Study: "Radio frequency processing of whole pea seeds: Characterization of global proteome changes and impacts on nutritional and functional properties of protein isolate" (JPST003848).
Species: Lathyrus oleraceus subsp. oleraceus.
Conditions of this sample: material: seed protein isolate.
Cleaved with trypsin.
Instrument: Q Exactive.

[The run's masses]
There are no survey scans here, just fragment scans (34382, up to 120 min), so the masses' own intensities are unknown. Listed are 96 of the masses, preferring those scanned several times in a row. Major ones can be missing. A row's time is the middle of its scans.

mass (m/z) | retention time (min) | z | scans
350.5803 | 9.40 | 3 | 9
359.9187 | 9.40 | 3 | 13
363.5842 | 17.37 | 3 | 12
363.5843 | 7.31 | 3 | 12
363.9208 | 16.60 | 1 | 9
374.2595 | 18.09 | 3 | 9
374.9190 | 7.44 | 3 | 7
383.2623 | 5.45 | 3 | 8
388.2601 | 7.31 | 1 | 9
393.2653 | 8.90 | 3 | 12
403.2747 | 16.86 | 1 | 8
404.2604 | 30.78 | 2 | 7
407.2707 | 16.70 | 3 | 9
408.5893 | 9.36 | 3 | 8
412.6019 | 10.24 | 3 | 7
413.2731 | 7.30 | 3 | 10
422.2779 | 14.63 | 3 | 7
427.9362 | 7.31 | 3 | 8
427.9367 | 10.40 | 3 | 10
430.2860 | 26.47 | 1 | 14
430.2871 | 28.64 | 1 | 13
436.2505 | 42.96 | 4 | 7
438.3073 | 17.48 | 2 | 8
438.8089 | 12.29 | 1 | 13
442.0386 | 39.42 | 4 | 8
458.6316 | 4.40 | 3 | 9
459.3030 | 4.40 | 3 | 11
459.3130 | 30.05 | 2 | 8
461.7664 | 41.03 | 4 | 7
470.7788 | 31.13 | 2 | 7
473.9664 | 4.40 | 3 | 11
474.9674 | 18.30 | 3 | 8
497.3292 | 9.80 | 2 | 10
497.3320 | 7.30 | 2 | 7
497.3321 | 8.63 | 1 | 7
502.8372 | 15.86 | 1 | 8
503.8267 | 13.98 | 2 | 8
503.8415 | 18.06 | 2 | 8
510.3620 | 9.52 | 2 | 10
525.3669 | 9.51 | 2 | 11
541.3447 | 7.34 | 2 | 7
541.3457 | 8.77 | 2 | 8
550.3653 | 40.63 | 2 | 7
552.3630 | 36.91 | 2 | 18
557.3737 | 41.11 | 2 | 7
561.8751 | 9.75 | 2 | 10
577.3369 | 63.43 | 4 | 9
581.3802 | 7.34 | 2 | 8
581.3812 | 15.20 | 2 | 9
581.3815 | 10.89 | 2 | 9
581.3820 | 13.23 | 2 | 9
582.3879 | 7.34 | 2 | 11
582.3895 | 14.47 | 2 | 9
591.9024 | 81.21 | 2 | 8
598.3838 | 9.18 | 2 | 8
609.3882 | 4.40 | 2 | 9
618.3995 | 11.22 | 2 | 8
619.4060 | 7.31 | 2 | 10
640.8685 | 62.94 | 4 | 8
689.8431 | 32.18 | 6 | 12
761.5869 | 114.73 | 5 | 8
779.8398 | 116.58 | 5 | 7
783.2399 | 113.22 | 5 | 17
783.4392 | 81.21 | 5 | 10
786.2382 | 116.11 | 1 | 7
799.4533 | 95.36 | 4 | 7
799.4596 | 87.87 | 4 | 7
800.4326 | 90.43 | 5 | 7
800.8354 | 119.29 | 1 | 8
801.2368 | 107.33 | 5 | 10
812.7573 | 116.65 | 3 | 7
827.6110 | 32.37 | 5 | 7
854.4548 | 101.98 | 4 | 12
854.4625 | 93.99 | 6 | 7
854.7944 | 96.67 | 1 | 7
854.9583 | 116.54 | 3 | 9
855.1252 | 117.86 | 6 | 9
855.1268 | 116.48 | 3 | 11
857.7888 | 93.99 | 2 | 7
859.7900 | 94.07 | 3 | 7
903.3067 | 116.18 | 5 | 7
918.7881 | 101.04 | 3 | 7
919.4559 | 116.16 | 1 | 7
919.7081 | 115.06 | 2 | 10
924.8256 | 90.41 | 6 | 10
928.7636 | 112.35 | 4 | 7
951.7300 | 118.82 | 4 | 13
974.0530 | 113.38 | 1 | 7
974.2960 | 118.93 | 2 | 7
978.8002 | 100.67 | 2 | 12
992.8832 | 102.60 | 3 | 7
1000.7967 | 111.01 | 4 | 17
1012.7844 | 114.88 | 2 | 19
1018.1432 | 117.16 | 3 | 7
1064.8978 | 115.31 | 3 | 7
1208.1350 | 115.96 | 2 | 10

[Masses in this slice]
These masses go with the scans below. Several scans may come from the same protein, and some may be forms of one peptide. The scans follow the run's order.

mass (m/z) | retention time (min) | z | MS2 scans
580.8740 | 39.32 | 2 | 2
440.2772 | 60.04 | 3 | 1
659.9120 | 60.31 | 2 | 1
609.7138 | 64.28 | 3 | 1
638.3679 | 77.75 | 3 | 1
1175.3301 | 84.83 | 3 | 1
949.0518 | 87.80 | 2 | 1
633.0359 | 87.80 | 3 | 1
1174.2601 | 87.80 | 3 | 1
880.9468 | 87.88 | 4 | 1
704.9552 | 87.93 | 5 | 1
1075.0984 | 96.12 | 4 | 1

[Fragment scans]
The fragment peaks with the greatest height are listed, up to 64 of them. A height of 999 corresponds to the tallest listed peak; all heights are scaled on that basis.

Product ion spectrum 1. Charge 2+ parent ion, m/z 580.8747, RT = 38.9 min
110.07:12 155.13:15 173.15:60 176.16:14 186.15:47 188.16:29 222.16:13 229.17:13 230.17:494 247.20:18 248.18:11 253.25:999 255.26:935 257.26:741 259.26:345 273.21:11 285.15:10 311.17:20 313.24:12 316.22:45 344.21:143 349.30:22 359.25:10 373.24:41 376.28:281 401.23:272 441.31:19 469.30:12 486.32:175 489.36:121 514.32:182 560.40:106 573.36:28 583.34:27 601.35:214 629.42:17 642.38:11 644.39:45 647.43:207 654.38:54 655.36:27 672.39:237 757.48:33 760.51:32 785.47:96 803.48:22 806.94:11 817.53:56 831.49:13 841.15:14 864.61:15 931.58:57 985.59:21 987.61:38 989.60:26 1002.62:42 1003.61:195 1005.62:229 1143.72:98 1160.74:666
Fragment matches: 1160.74 [prec], 230.17 [cleaved tag], 376.28 [y1], 401.23 [b2], 672.39 [b5], 601.35 [b4], 647.43 [y4], 514.32 [b3], 486.32 [a3], 344.21 [b1], 489.36 [y2], 560.40 [y3], 785.47 [b6], 817.53 [y6], 654.38 [b5-H2O], 644.39 [a5], 316.22 [a1], 373.24 [a2], 757.48 [a6], 760.51 [y5], 573.36 [a4], 655.36 [b5-NH3], 583.34 [b4-H2O], 629.42 [y4-H2O], 359.25 [y1-NH3]
Best hit: [TMT6plex]-NGISAIK[TMT6plex]
ID confidence: confident, 99%

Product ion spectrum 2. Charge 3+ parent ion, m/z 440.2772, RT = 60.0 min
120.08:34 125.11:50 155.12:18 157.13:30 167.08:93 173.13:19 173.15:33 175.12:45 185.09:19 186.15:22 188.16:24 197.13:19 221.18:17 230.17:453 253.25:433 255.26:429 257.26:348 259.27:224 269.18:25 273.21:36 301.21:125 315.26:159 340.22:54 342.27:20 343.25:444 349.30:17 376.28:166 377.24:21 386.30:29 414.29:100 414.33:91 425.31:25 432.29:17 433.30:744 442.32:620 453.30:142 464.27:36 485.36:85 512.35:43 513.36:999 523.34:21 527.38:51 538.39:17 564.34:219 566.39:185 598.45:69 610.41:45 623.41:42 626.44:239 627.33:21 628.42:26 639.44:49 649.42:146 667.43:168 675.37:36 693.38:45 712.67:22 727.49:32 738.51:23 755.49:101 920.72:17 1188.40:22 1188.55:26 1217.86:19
Fragment matches: 513.36 [b3], 433.30 [y2], 442.32 [b2], 230.17 [cleaved tag], 343.25 [b1], 626.44 [b4], 564.34 [y3], 376.28 [y1], 315.26 [a1], 755.49 [b5], 414.33 [a2], 485.36 [a3], 598.45 [a4], 693.38 [y4], 675.37 [y4-H2O], 727.49 [a5]
Best hit: [TMT6plex]-LVALEMGK[TMT6plex]
ID confidence: confident, 99%

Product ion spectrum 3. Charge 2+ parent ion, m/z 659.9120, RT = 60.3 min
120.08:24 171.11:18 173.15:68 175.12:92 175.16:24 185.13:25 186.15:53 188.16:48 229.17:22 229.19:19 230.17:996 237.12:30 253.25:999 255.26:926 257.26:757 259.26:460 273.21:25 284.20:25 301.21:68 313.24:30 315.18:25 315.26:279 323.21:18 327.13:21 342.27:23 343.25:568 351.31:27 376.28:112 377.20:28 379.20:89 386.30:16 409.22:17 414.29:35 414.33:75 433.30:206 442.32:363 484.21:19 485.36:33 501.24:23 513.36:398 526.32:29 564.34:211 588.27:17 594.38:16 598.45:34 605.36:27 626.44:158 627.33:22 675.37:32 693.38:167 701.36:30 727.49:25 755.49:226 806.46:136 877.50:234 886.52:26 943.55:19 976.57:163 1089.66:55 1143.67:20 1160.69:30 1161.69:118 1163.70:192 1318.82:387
The same neutral mass as scan 2, at another charge and at about the same time. Recurring here: scan 2's b2, b3, b4, b5, y1, y2, y3 and y4.
Fragment matches: 230.17 [cleaved tag], 343.25 [b1], 513.36 [b3], 1318.82 [prec], 442.32 [b2], 315.26 [a1], 877.50 [y6], 755.49 [b5], 564.34 [y3], 433.30 [y2], 693.38 [y4], 976.57 [y7], 626.44 [b4], 806.46 [y5], 376.28 [y1], 414.33 [a2], 598.45 [a4], 485.36 [a3], 675.37 [y4-H2O], 886.52 [b6], 284.20 [VAL internal], 727.49 [a5], 943.55 [b7]
Best hit: [TMT6plex]-LVALEMGK[TMT6plex]
ID confidence: confident, 99%

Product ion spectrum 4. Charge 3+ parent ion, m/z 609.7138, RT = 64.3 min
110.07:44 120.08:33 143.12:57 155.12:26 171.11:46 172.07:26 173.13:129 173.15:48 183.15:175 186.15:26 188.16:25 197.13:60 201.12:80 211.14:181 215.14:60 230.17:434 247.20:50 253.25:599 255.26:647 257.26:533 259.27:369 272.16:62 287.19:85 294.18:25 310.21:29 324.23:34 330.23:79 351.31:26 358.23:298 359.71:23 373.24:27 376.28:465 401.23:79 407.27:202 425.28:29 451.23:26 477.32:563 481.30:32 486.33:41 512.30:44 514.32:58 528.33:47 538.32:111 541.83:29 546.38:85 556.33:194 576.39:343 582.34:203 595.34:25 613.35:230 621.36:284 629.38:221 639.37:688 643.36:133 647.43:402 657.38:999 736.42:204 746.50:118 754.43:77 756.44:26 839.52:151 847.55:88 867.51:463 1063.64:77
Fragment matches: 657.38 [b5], 639.37 [b5-H2O], 477.32 [y2], 376.28 [y1], 867.51 [b7], 230.17 [cleaved tag], 647.43 [y4], 576.39 [y3], 358.23 [b2], 629.38 [a5], 736.42 [b6-H2O], 556.33 [b4], 211.14 [PL internal], 183.15 [PL-CO internal], 839.52 [a7], 173.13 [TV-CO internal], 746.50 [y5], 538.32 [b4-H2O], 847.55 [y6], 287.19 [b1], 201.12 [TV internal], 330.23 [a2], 754.43 [b6], 1063.64 [b9-H2O], 272.16 [TVA internal], 215.14 [IT internal], 197.13 [IT-H2O internal], 514.32 [y13+++], 143.12 [VA-CO internal], 528.33 [a4], 171.11 [VA internal], 324.23 [PLI internal], 425.28 [TPLI internal]
Best hit: [TMT6plex]-GAPTTPLITVAVTK[TMT6plex]
ID confidence: probable, 90%

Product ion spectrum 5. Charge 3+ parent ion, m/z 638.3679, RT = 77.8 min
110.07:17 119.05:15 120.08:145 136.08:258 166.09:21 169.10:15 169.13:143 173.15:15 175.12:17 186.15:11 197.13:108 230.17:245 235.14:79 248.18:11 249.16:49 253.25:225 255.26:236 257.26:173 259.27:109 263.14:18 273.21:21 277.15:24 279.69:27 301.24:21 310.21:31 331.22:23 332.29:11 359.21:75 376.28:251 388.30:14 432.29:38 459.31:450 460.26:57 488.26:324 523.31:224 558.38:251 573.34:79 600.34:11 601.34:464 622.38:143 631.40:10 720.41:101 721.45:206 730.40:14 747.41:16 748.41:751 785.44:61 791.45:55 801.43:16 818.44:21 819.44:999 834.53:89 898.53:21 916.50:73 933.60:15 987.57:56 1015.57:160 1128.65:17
Fragment matches: 819.44 [b5], 748.41 [b4], 601.34 [b3], 459.31 [y2-CH4SO], 488.26 [b2], 136.08 [immonium Y], 558.38 [y3-CH4SO], 376.28 [y1], 230.17 [cleaved tag], 523.31 [y2], 721.45 [y4-CH4SO], 1015.57 [b7], 120.08 [immonium F], 169.13 [PV-CO internal], 622.38 [y3], 197.13 [PV internal], 720.41 [a4], 834.53 [y5-CH4SO], 573.34 [a3], 235.14 [YV-CO internal], 359.21 [b1], 916.50 [b6], 785.44 [y4], 460.26 [a2], 987.57 [a7], 791.45 [a5], 249.16 [LY-CO internal], 310.21 [PVL internal], 277.15 [LY internal], 331.22 [a1], 898.53 [y5], 263.14 [YV internal], 1128.65 [b8], 801.43 [b5-H2O], 169.10 [AP internal], 730.40 [b4-H2O]
Best hit: [TMT6plex]-EELFAPVLYVM[Oxidation]K[TMT6plex]
ID confidence: confident, 99%

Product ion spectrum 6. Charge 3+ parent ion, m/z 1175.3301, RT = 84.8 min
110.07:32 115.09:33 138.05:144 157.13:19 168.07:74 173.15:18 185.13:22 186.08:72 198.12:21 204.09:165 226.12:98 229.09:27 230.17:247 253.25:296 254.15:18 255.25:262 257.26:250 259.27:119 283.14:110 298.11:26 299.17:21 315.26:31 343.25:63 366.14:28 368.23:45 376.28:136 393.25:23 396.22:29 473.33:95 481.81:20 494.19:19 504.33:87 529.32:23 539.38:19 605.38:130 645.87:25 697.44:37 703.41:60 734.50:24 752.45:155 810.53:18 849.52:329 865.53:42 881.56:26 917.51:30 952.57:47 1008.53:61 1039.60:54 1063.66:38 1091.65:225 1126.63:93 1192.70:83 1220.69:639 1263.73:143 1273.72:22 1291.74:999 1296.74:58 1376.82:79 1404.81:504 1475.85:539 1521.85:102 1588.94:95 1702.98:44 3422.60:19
Fragment matches: 1291.74 [b7], 1220.69 [b6], 1475.85 [b9], 1404.81 [b8], 849.52 [b3], 230.17 [cleaved tag], 1091.65 [b5], 752.45 [y4], 1263.73 [a7], 376.28 [y1], 605.38 [y3], 283.14 [PQG internal], 1521.85 [y12], 226.12 [PQ internal], 1588.94 [b10], 1126.63 [y8], 504.33 [y2], 1192.70 [a6], 1376.82 [a8], 1296.74 [y10], 1039.60 [y7], 952.57 [y6], 1702.98 [b11], 865.53 [y5], 1063.66 [a5], 396.22 [PQGL internal], 229.09 [NN internal], 734.50 [b2], 185.13 [AI internal], 1273.72 [b7-H2O], 299.17 [ALN internal], 198.12 [PQ-CO internal], 481.81 [b4++], 157.13 [AI-CO internal]
Best hit: [TMT6plex]-FK[TMT6plex]DLEEAIALNNSVPQGLSSSIFTQK[TMT6plex]
ID confidence: confident, 99%

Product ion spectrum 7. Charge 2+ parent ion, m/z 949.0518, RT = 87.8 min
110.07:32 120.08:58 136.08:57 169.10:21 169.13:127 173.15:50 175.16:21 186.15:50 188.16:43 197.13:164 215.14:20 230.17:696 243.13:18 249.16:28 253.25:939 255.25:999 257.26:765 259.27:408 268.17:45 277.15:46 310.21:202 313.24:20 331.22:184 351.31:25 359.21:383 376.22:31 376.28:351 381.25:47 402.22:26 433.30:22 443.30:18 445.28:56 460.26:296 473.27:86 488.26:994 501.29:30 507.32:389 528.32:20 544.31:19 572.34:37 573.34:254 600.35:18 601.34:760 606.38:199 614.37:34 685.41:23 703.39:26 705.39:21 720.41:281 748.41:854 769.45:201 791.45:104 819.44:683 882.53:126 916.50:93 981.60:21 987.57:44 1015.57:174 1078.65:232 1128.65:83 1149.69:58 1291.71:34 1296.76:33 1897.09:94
Relative to scan 5, the neutral mass is about 15.99 Da lighter. The peaks in common include that scan's b2, b3, b4, b5, b6, b7, b8 and y1. Moved by the same mass: scan 5's y2 to 507.32, y3 to 606.38, y4 to 769.45, y5 to 882.53.
Fragment matches: 488.26 [b2], 748.41 [b4], 601.34 [b3], 230.17 [cleaved tag], 819.44 [b5], 507.32 [y2], 359.21 [b1], 376.28 [y1], 460.26 [a2], 720.41 [a4], 573.34 [a3], 1078.65 [y7], 310.21 [PVL internal], 769.45 [y4], 606.38 [y3], 331.22 [a1], 1015.57 [b7], 197.13 [PV internal], 169.13 [PV-CO internal], 882.53 [y5], 791.45 [a5], 1897.09 [prec], 916.50 [b6], 473.27 [PVLY internal], 1128.65 [b8], 120.08 [immonium F], 1149.69 [y8], 136.08 [immonium Y], 381.25 [APVL internal], 277.15 [LY internal], 268.17 [APV internal], 987.57 [a7], 572.34 [PVLYV internal], 1291.71 [b9], 1296.76 [y9], 376.22 [VLY internal], 249.16 [LY-CO internal], 169.10 [AP internal], 981.60 [y6], 215.14 [EL-CO internal], 243.13 [EL internal]
Best hit: [TMT6plex]-EELFAPVLYVMK[TMT6plex]
ID confidence: confident, 99%

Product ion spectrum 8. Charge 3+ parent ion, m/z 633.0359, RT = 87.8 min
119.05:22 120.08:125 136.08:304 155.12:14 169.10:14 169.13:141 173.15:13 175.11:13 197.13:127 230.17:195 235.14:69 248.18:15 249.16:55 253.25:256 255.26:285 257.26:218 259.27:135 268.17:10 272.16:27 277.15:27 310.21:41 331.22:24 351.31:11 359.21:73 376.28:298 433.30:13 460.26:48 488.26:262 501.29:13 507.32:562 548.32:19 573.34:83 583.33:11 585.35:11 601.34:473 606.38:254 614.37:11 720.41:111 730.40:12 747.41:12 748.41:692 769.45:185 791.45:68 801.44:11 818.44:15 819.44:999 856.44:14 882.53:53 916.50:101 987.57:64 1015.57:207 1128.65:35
Same neutral mass as scan 7, at another charge and at about the same time. Recurring here: scan 7's b6, b7, b8, y1, y2, y3, y4 and y5.
Fragment matches: 819.44 [b5], 748.41 [b4], 507.32 [y2], 601.34 [b3], 136.08 [immonium Y], 376.28 [y1], 488.26 [b2], 606.38 [y3], 1015.57 [b7], 230.17 [cleaved tag], 769.45 [y4], 169.13 [PV-CO internal], 197.13 [PV internal], 120.08 [immonium F], 720.41 [a4], 916.50 [b6], 573.34 [a3], 359.21 [b1], 791.45 [a5], 987.57 [a7], 249.16 [LY-CO internal], 882.53 [y5], 460.26 [a2], 310.21 [PVL internal], 1128.65 [b8], 277.15 [LY internal], 331.22 [a1], 169.10 [AP internal], 730.40 [b4-H2O], 801.44 [b5-H2O], 583.33 [b3-H2O], 268.17 [APV internal]
Best hit: [TMT6plex]-EELFAPVLYVMK[TMT6plex]
ID confidence: confident, 99%

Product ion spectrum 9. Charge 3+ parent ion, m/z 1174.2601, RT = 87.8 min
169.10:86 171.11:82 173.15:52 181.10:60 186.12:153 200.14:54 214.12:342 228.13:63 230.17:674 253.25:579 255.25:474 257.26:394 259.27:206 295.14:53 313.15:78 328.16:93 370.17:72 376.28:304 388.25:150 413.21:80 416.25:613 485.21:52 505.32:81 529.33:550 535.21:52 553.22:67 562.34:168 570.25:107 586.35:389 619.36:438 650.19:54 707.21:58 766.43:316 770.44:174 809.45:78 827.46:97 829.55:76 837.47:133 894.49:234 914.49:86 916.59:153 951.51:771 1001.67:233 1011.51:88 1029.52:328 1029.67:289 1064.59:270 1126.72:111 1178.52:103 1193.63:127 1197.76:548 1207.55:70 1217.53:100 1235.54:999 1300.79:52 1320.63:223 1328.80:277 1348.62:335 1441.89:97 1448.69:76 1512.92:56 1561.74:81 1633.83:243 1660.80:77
Fragment matches: 1235.54 [b10], 951.51 [y8], 230.17 [cleaved tag], 416.25 [b1], 529.33 [b2], 619.36 [y4], 586.35 [b3], 214.12 [VN internal], 1348.62 [b11], 1029.52 [b8], 766.43 [y5], 376.28 [y1], 1064.59 [y9], 1633.83 [y15], 894.49 [y7], 1320.63 [a11], 770.44 [b5], 562.34 [y3], 186.12 [VN-CO internal], 388.25 [a1], 837.47 [y6], 1193.63 [y10], 570.25 [PTNGAE internal], 1178.52 [b9], 1217.53 [b10-H2O], 827.46 [b6], 328.16 [NVN internal], 1011.51 [b8-H2O], 914.49 [b7], 171.11 [IG internal], 1561.74 [b13], 505.32 [y2], 313.15 [PTN internal], 809.45 [b6-H2O], 1660.80 [b14], 370.17 [PTNG internal], 1207.55 [a10], 228.13 [NI internal], 200.14 [NI-CO internal], 295.14 [PTN-H2O internal]
Best hit: [+229.1629]-WIGPSGSDC[+45.9877]GIVNVNIPTNGAEIGGAFGGEK[+229.1629]
ID confidence: probable, 90%

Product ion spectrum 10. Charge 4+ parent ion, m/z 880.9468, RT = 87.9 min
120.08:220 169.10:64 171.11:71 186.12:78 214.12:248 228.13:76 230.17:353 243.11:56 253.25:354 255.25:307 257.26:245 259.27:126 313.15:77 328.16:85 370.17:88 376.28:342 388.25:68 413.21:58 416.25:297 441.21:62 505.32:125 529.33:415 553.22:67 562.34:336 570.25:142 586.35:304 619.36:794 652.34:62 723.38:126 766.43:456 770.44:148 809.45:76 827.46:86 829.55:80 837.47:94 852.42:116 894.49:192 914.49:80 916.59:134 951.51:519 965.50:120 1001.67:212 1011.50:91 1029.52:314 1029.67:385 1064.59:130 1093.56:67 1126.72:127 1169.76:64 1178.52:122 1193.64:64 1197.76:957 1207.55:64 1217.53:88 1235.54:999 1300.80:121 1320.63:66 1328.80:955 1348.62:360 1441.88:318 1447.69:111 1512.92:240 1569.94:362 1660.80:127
Same neutral mass as scan 9, in a different charge state and at about the same time. The peaks in common include that scan's y3, y4, y5, y6, y7, y8, y9 and y10.
Fragment matches: 1235.54 [b10], 619.36 [y4], 951.51 [y8], 766.43 [y5], 529.33 [b2], 1348.62 [b11], 230.17 [cleaved tag], 376.28 [y1], 562.34 [y3], 1029.52 [b8], 586.35 [b3], 416.25 [b1], 214.12 [VN internal], 120.08 [immonium F], 894.49 [y7], 770.44 [b5], 570.25 [PTNGAE internal], 1064.59 [y9], 1660.80 [b14], 505.32 [y2], 1178.52 [b9], 1447.69 [b12], 837.47 [y6], 1011.50 [b8-H2O], 1217.53 [b10-H2O], 370.17 [PTNG internal], 827.46 [b6], 328.16 [NVN internal], 914.49 [b7], 186.12 [VN-CO internal], 313.15 [PTN internal], 809.45 [b6-H2O], 228.13 [NI internal], 171.11 [IG internal], 388.25 [a1], 1320.63 [a11], 1193.64 [y10], 1207.55 [a10], 441.21 [PTNGA internal], 652.34 [y12-H2O++], 243.11 [NGA internal]
Best hit: [+229.1629]-WIGPSGSDC[+45.9877]GIVNVNIPTNGAEIGGAFGGEK[+229.1629]
ID confidence: probable, 90%

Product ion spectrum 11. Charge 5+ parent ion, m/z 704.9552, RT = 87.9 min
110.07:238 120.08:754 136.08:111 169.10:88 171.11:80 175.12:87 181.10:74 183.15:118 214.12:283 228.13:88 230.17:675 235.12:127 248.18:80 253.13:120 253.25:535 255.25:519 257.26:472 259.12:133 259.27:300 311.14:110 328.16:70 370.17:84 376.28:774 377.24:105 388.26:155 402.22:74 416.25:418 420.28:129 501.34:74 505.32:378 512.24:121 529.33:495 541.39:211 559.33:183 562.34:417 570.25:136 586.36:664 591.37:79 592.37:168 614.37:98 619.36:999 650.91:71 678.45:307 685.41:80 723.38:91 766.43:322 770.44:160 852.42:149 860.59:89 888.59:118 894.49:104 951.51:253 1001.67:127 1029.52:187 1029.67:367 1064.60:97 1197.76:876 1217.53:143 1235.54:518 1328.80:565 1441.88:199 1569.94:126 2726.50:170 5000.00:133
Same neutral mass as scan 10, in a different charge state and at about the same time. The peaks in common include scan 10's y1, y2, y3, y4, y5, y7, y8 and y9.
Fragment matches: 619.36 [y4], 376.28 [y1], 120.08 [immonium F], 230.17 [cleaved tag], 586.36 [b3], 1235.54 [b10], 529.33 [b2], 416.25 [b1], 562.34 [y3], 505.32 [y2], 766.43 [y5], 214.12 [VN internal], 951.51 [y8], 1029.52 [b8], 770.44 [b5], 388.26 [a1], 1217.53 [b10-H2O], 570.25 [PTNGAE internal], 894.49 [y7], 1064.60 [y9], 228.13 [NI internal], 370.17 [PTNG internal], 171.11 [IG internal], 501.34 [a2], 328.16 [NVN internal]
Best hit: [+229.1629]-WIGPSGSDC[+45.9877]GIVNVNIPTNGAEIGGAFGGEK[+229.1629]
ID confidence: probable, 90%
Looks chimeric with: [TMT6plex]-VVLHPIVSPPSEFDHEK[TMT6plex]GDALYAMELALSLEK[TMT6plex], 6+, precursor 704.56. Ions: 541.39 [b3], 678.45 [b4], 888.59 [b6], 2726.50 [b21]

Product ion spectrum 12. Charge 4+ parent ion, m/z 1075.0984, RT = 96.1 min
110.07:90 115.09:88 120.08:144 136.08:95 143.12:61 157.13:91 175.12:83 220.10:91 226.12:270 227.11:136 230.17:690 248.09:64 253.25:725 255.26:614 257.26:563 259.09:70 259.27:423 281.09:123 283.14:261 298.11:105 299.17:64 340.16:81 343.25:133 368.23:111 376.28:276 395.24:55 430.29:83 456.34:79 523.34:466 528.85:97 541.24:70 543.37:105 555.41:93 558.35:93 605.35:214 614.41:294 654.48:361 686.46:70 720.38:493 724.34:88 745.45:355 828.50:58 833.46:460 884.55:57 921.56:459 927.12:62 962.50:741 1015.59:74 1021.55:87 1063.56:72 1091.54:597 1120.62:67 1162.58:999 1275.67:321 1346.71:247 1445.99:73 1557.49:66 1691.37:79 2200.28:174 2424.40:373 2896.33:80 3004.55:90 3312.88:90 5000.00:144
Fragment matches: 1162.58 [b7], 962.50 [b5], 230.17 [cleaved tag], 1091.54 [b6], 720.38 [b3], 523.34 [y2], 833.46 [b4], 921.56 [y6], 2424.40 [y18], 1275.67 [b8], 376.28 [y1], 226.12 [PQ internal], 283.14 [PQG internal], 1346.71 [b9], 605.35 [b2], 120.08 [immonium F], 259.09 [EE internal], 299.17 [ALN internal], 884.55 [y11++]
Best hit: [TMT6plex]-FK[Succinyl]DLEEAIALNNSVPQGLSSSIFTQK[TMT6plex]PSTIFK[TMT6plex]
ID confidence: possible, 40%
Other candidates: anything else, possible, 60%

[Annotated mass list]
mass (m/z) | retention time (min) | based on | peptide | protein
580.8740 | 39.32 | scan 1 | [TMT6plex]-NGISAIK[TMT6plex] | Aldehyde dehydrogenase family 7 member A1 (P25795)
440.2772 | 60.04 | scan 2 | [TMT6plex]-LVALEMGK[TMT6plex] | Aldehyde dehydrogenase family 7 member A1 (P25795)
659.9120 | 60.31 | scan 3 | [TMT6plex]-LVALEMGK[TMT6plex] | Aldehyde dehydrogenase family 7 member A1 (P25795)
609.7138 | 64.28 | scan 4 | [TMT6plex]-GAPTTPLITVAVTK[TMT6plex] | Aldehyde dehydrogenase family 7 member A1 (P25795)
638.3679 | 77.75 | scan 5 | [TMT6plex]-EELFAPVLYVM[Oxidation]K[TMT6plex] | Aldehyde dehydrogenase family 7 member A1 (P25795)
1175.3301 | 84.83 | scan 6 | [TMT6plex]-FK[TMT6plex]DLEEAIALNNSVPQGLSSSIFTQK[TMT6plex] | Aldehyde dehydrogenase family 7 member A1 (P25795)
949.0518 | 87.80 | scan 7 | [TMT6plex]-EELFAPVLYVMK[TMT6plex] | Aldehyde dehydrogenase family 7 member A1 (P25795)
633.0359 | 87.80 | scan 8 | [TMT6plex]-EELFAPVLYVMK[TMT6plex] | Aldehyde dehydrogenase family 7 member A1 (P25795)
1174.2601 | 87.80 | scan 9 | [+229.1629]-WIGPSGSDC[+45.9877]GIVNVNIPTNGAEIGGAFGGEK[+229.1629] | Aldehyde dehydrogenase family 7 member A1 (P25795)
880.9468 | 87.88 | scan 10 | [+229.1629]-WIGPSGSDC[+45.9877]GIVNVNIPTNGAEIGGAFGGEK[+229.1629] | Aldehyde dehydrogenase family 7 member A1 (P25795)
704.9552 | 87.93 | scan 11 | [+229.1629]-WIGPSGSDC[+45.9877]GIVNVNIPTNGAEIGGAFGGEK[+229.1629] | Aldehyde dehydrogenase family 7 member A1 (P25795)
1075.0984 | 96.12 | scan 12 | [TMT6plex]-FK[Succinyl]DLEEAIALNNSVPQGLSSSIFTQK[TMT6plex]PSTIFK[TMT6plex] (only a guess) | Aldehyde dehydrogenase family 7 member A1 (P25795), if the peptide is right

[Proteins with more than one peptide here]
- Scans 1, 2, 3, 4, 5, 6, 7, 8, 9, 10 and 11: 6 peptides of Aldehyde dehydrogenase family 7 member A1 (P25795). These scans cover residues 101-108, 189-202, 353-359, 395-432 and 439-469 of its 508 residues. Scan 12 may belong here too.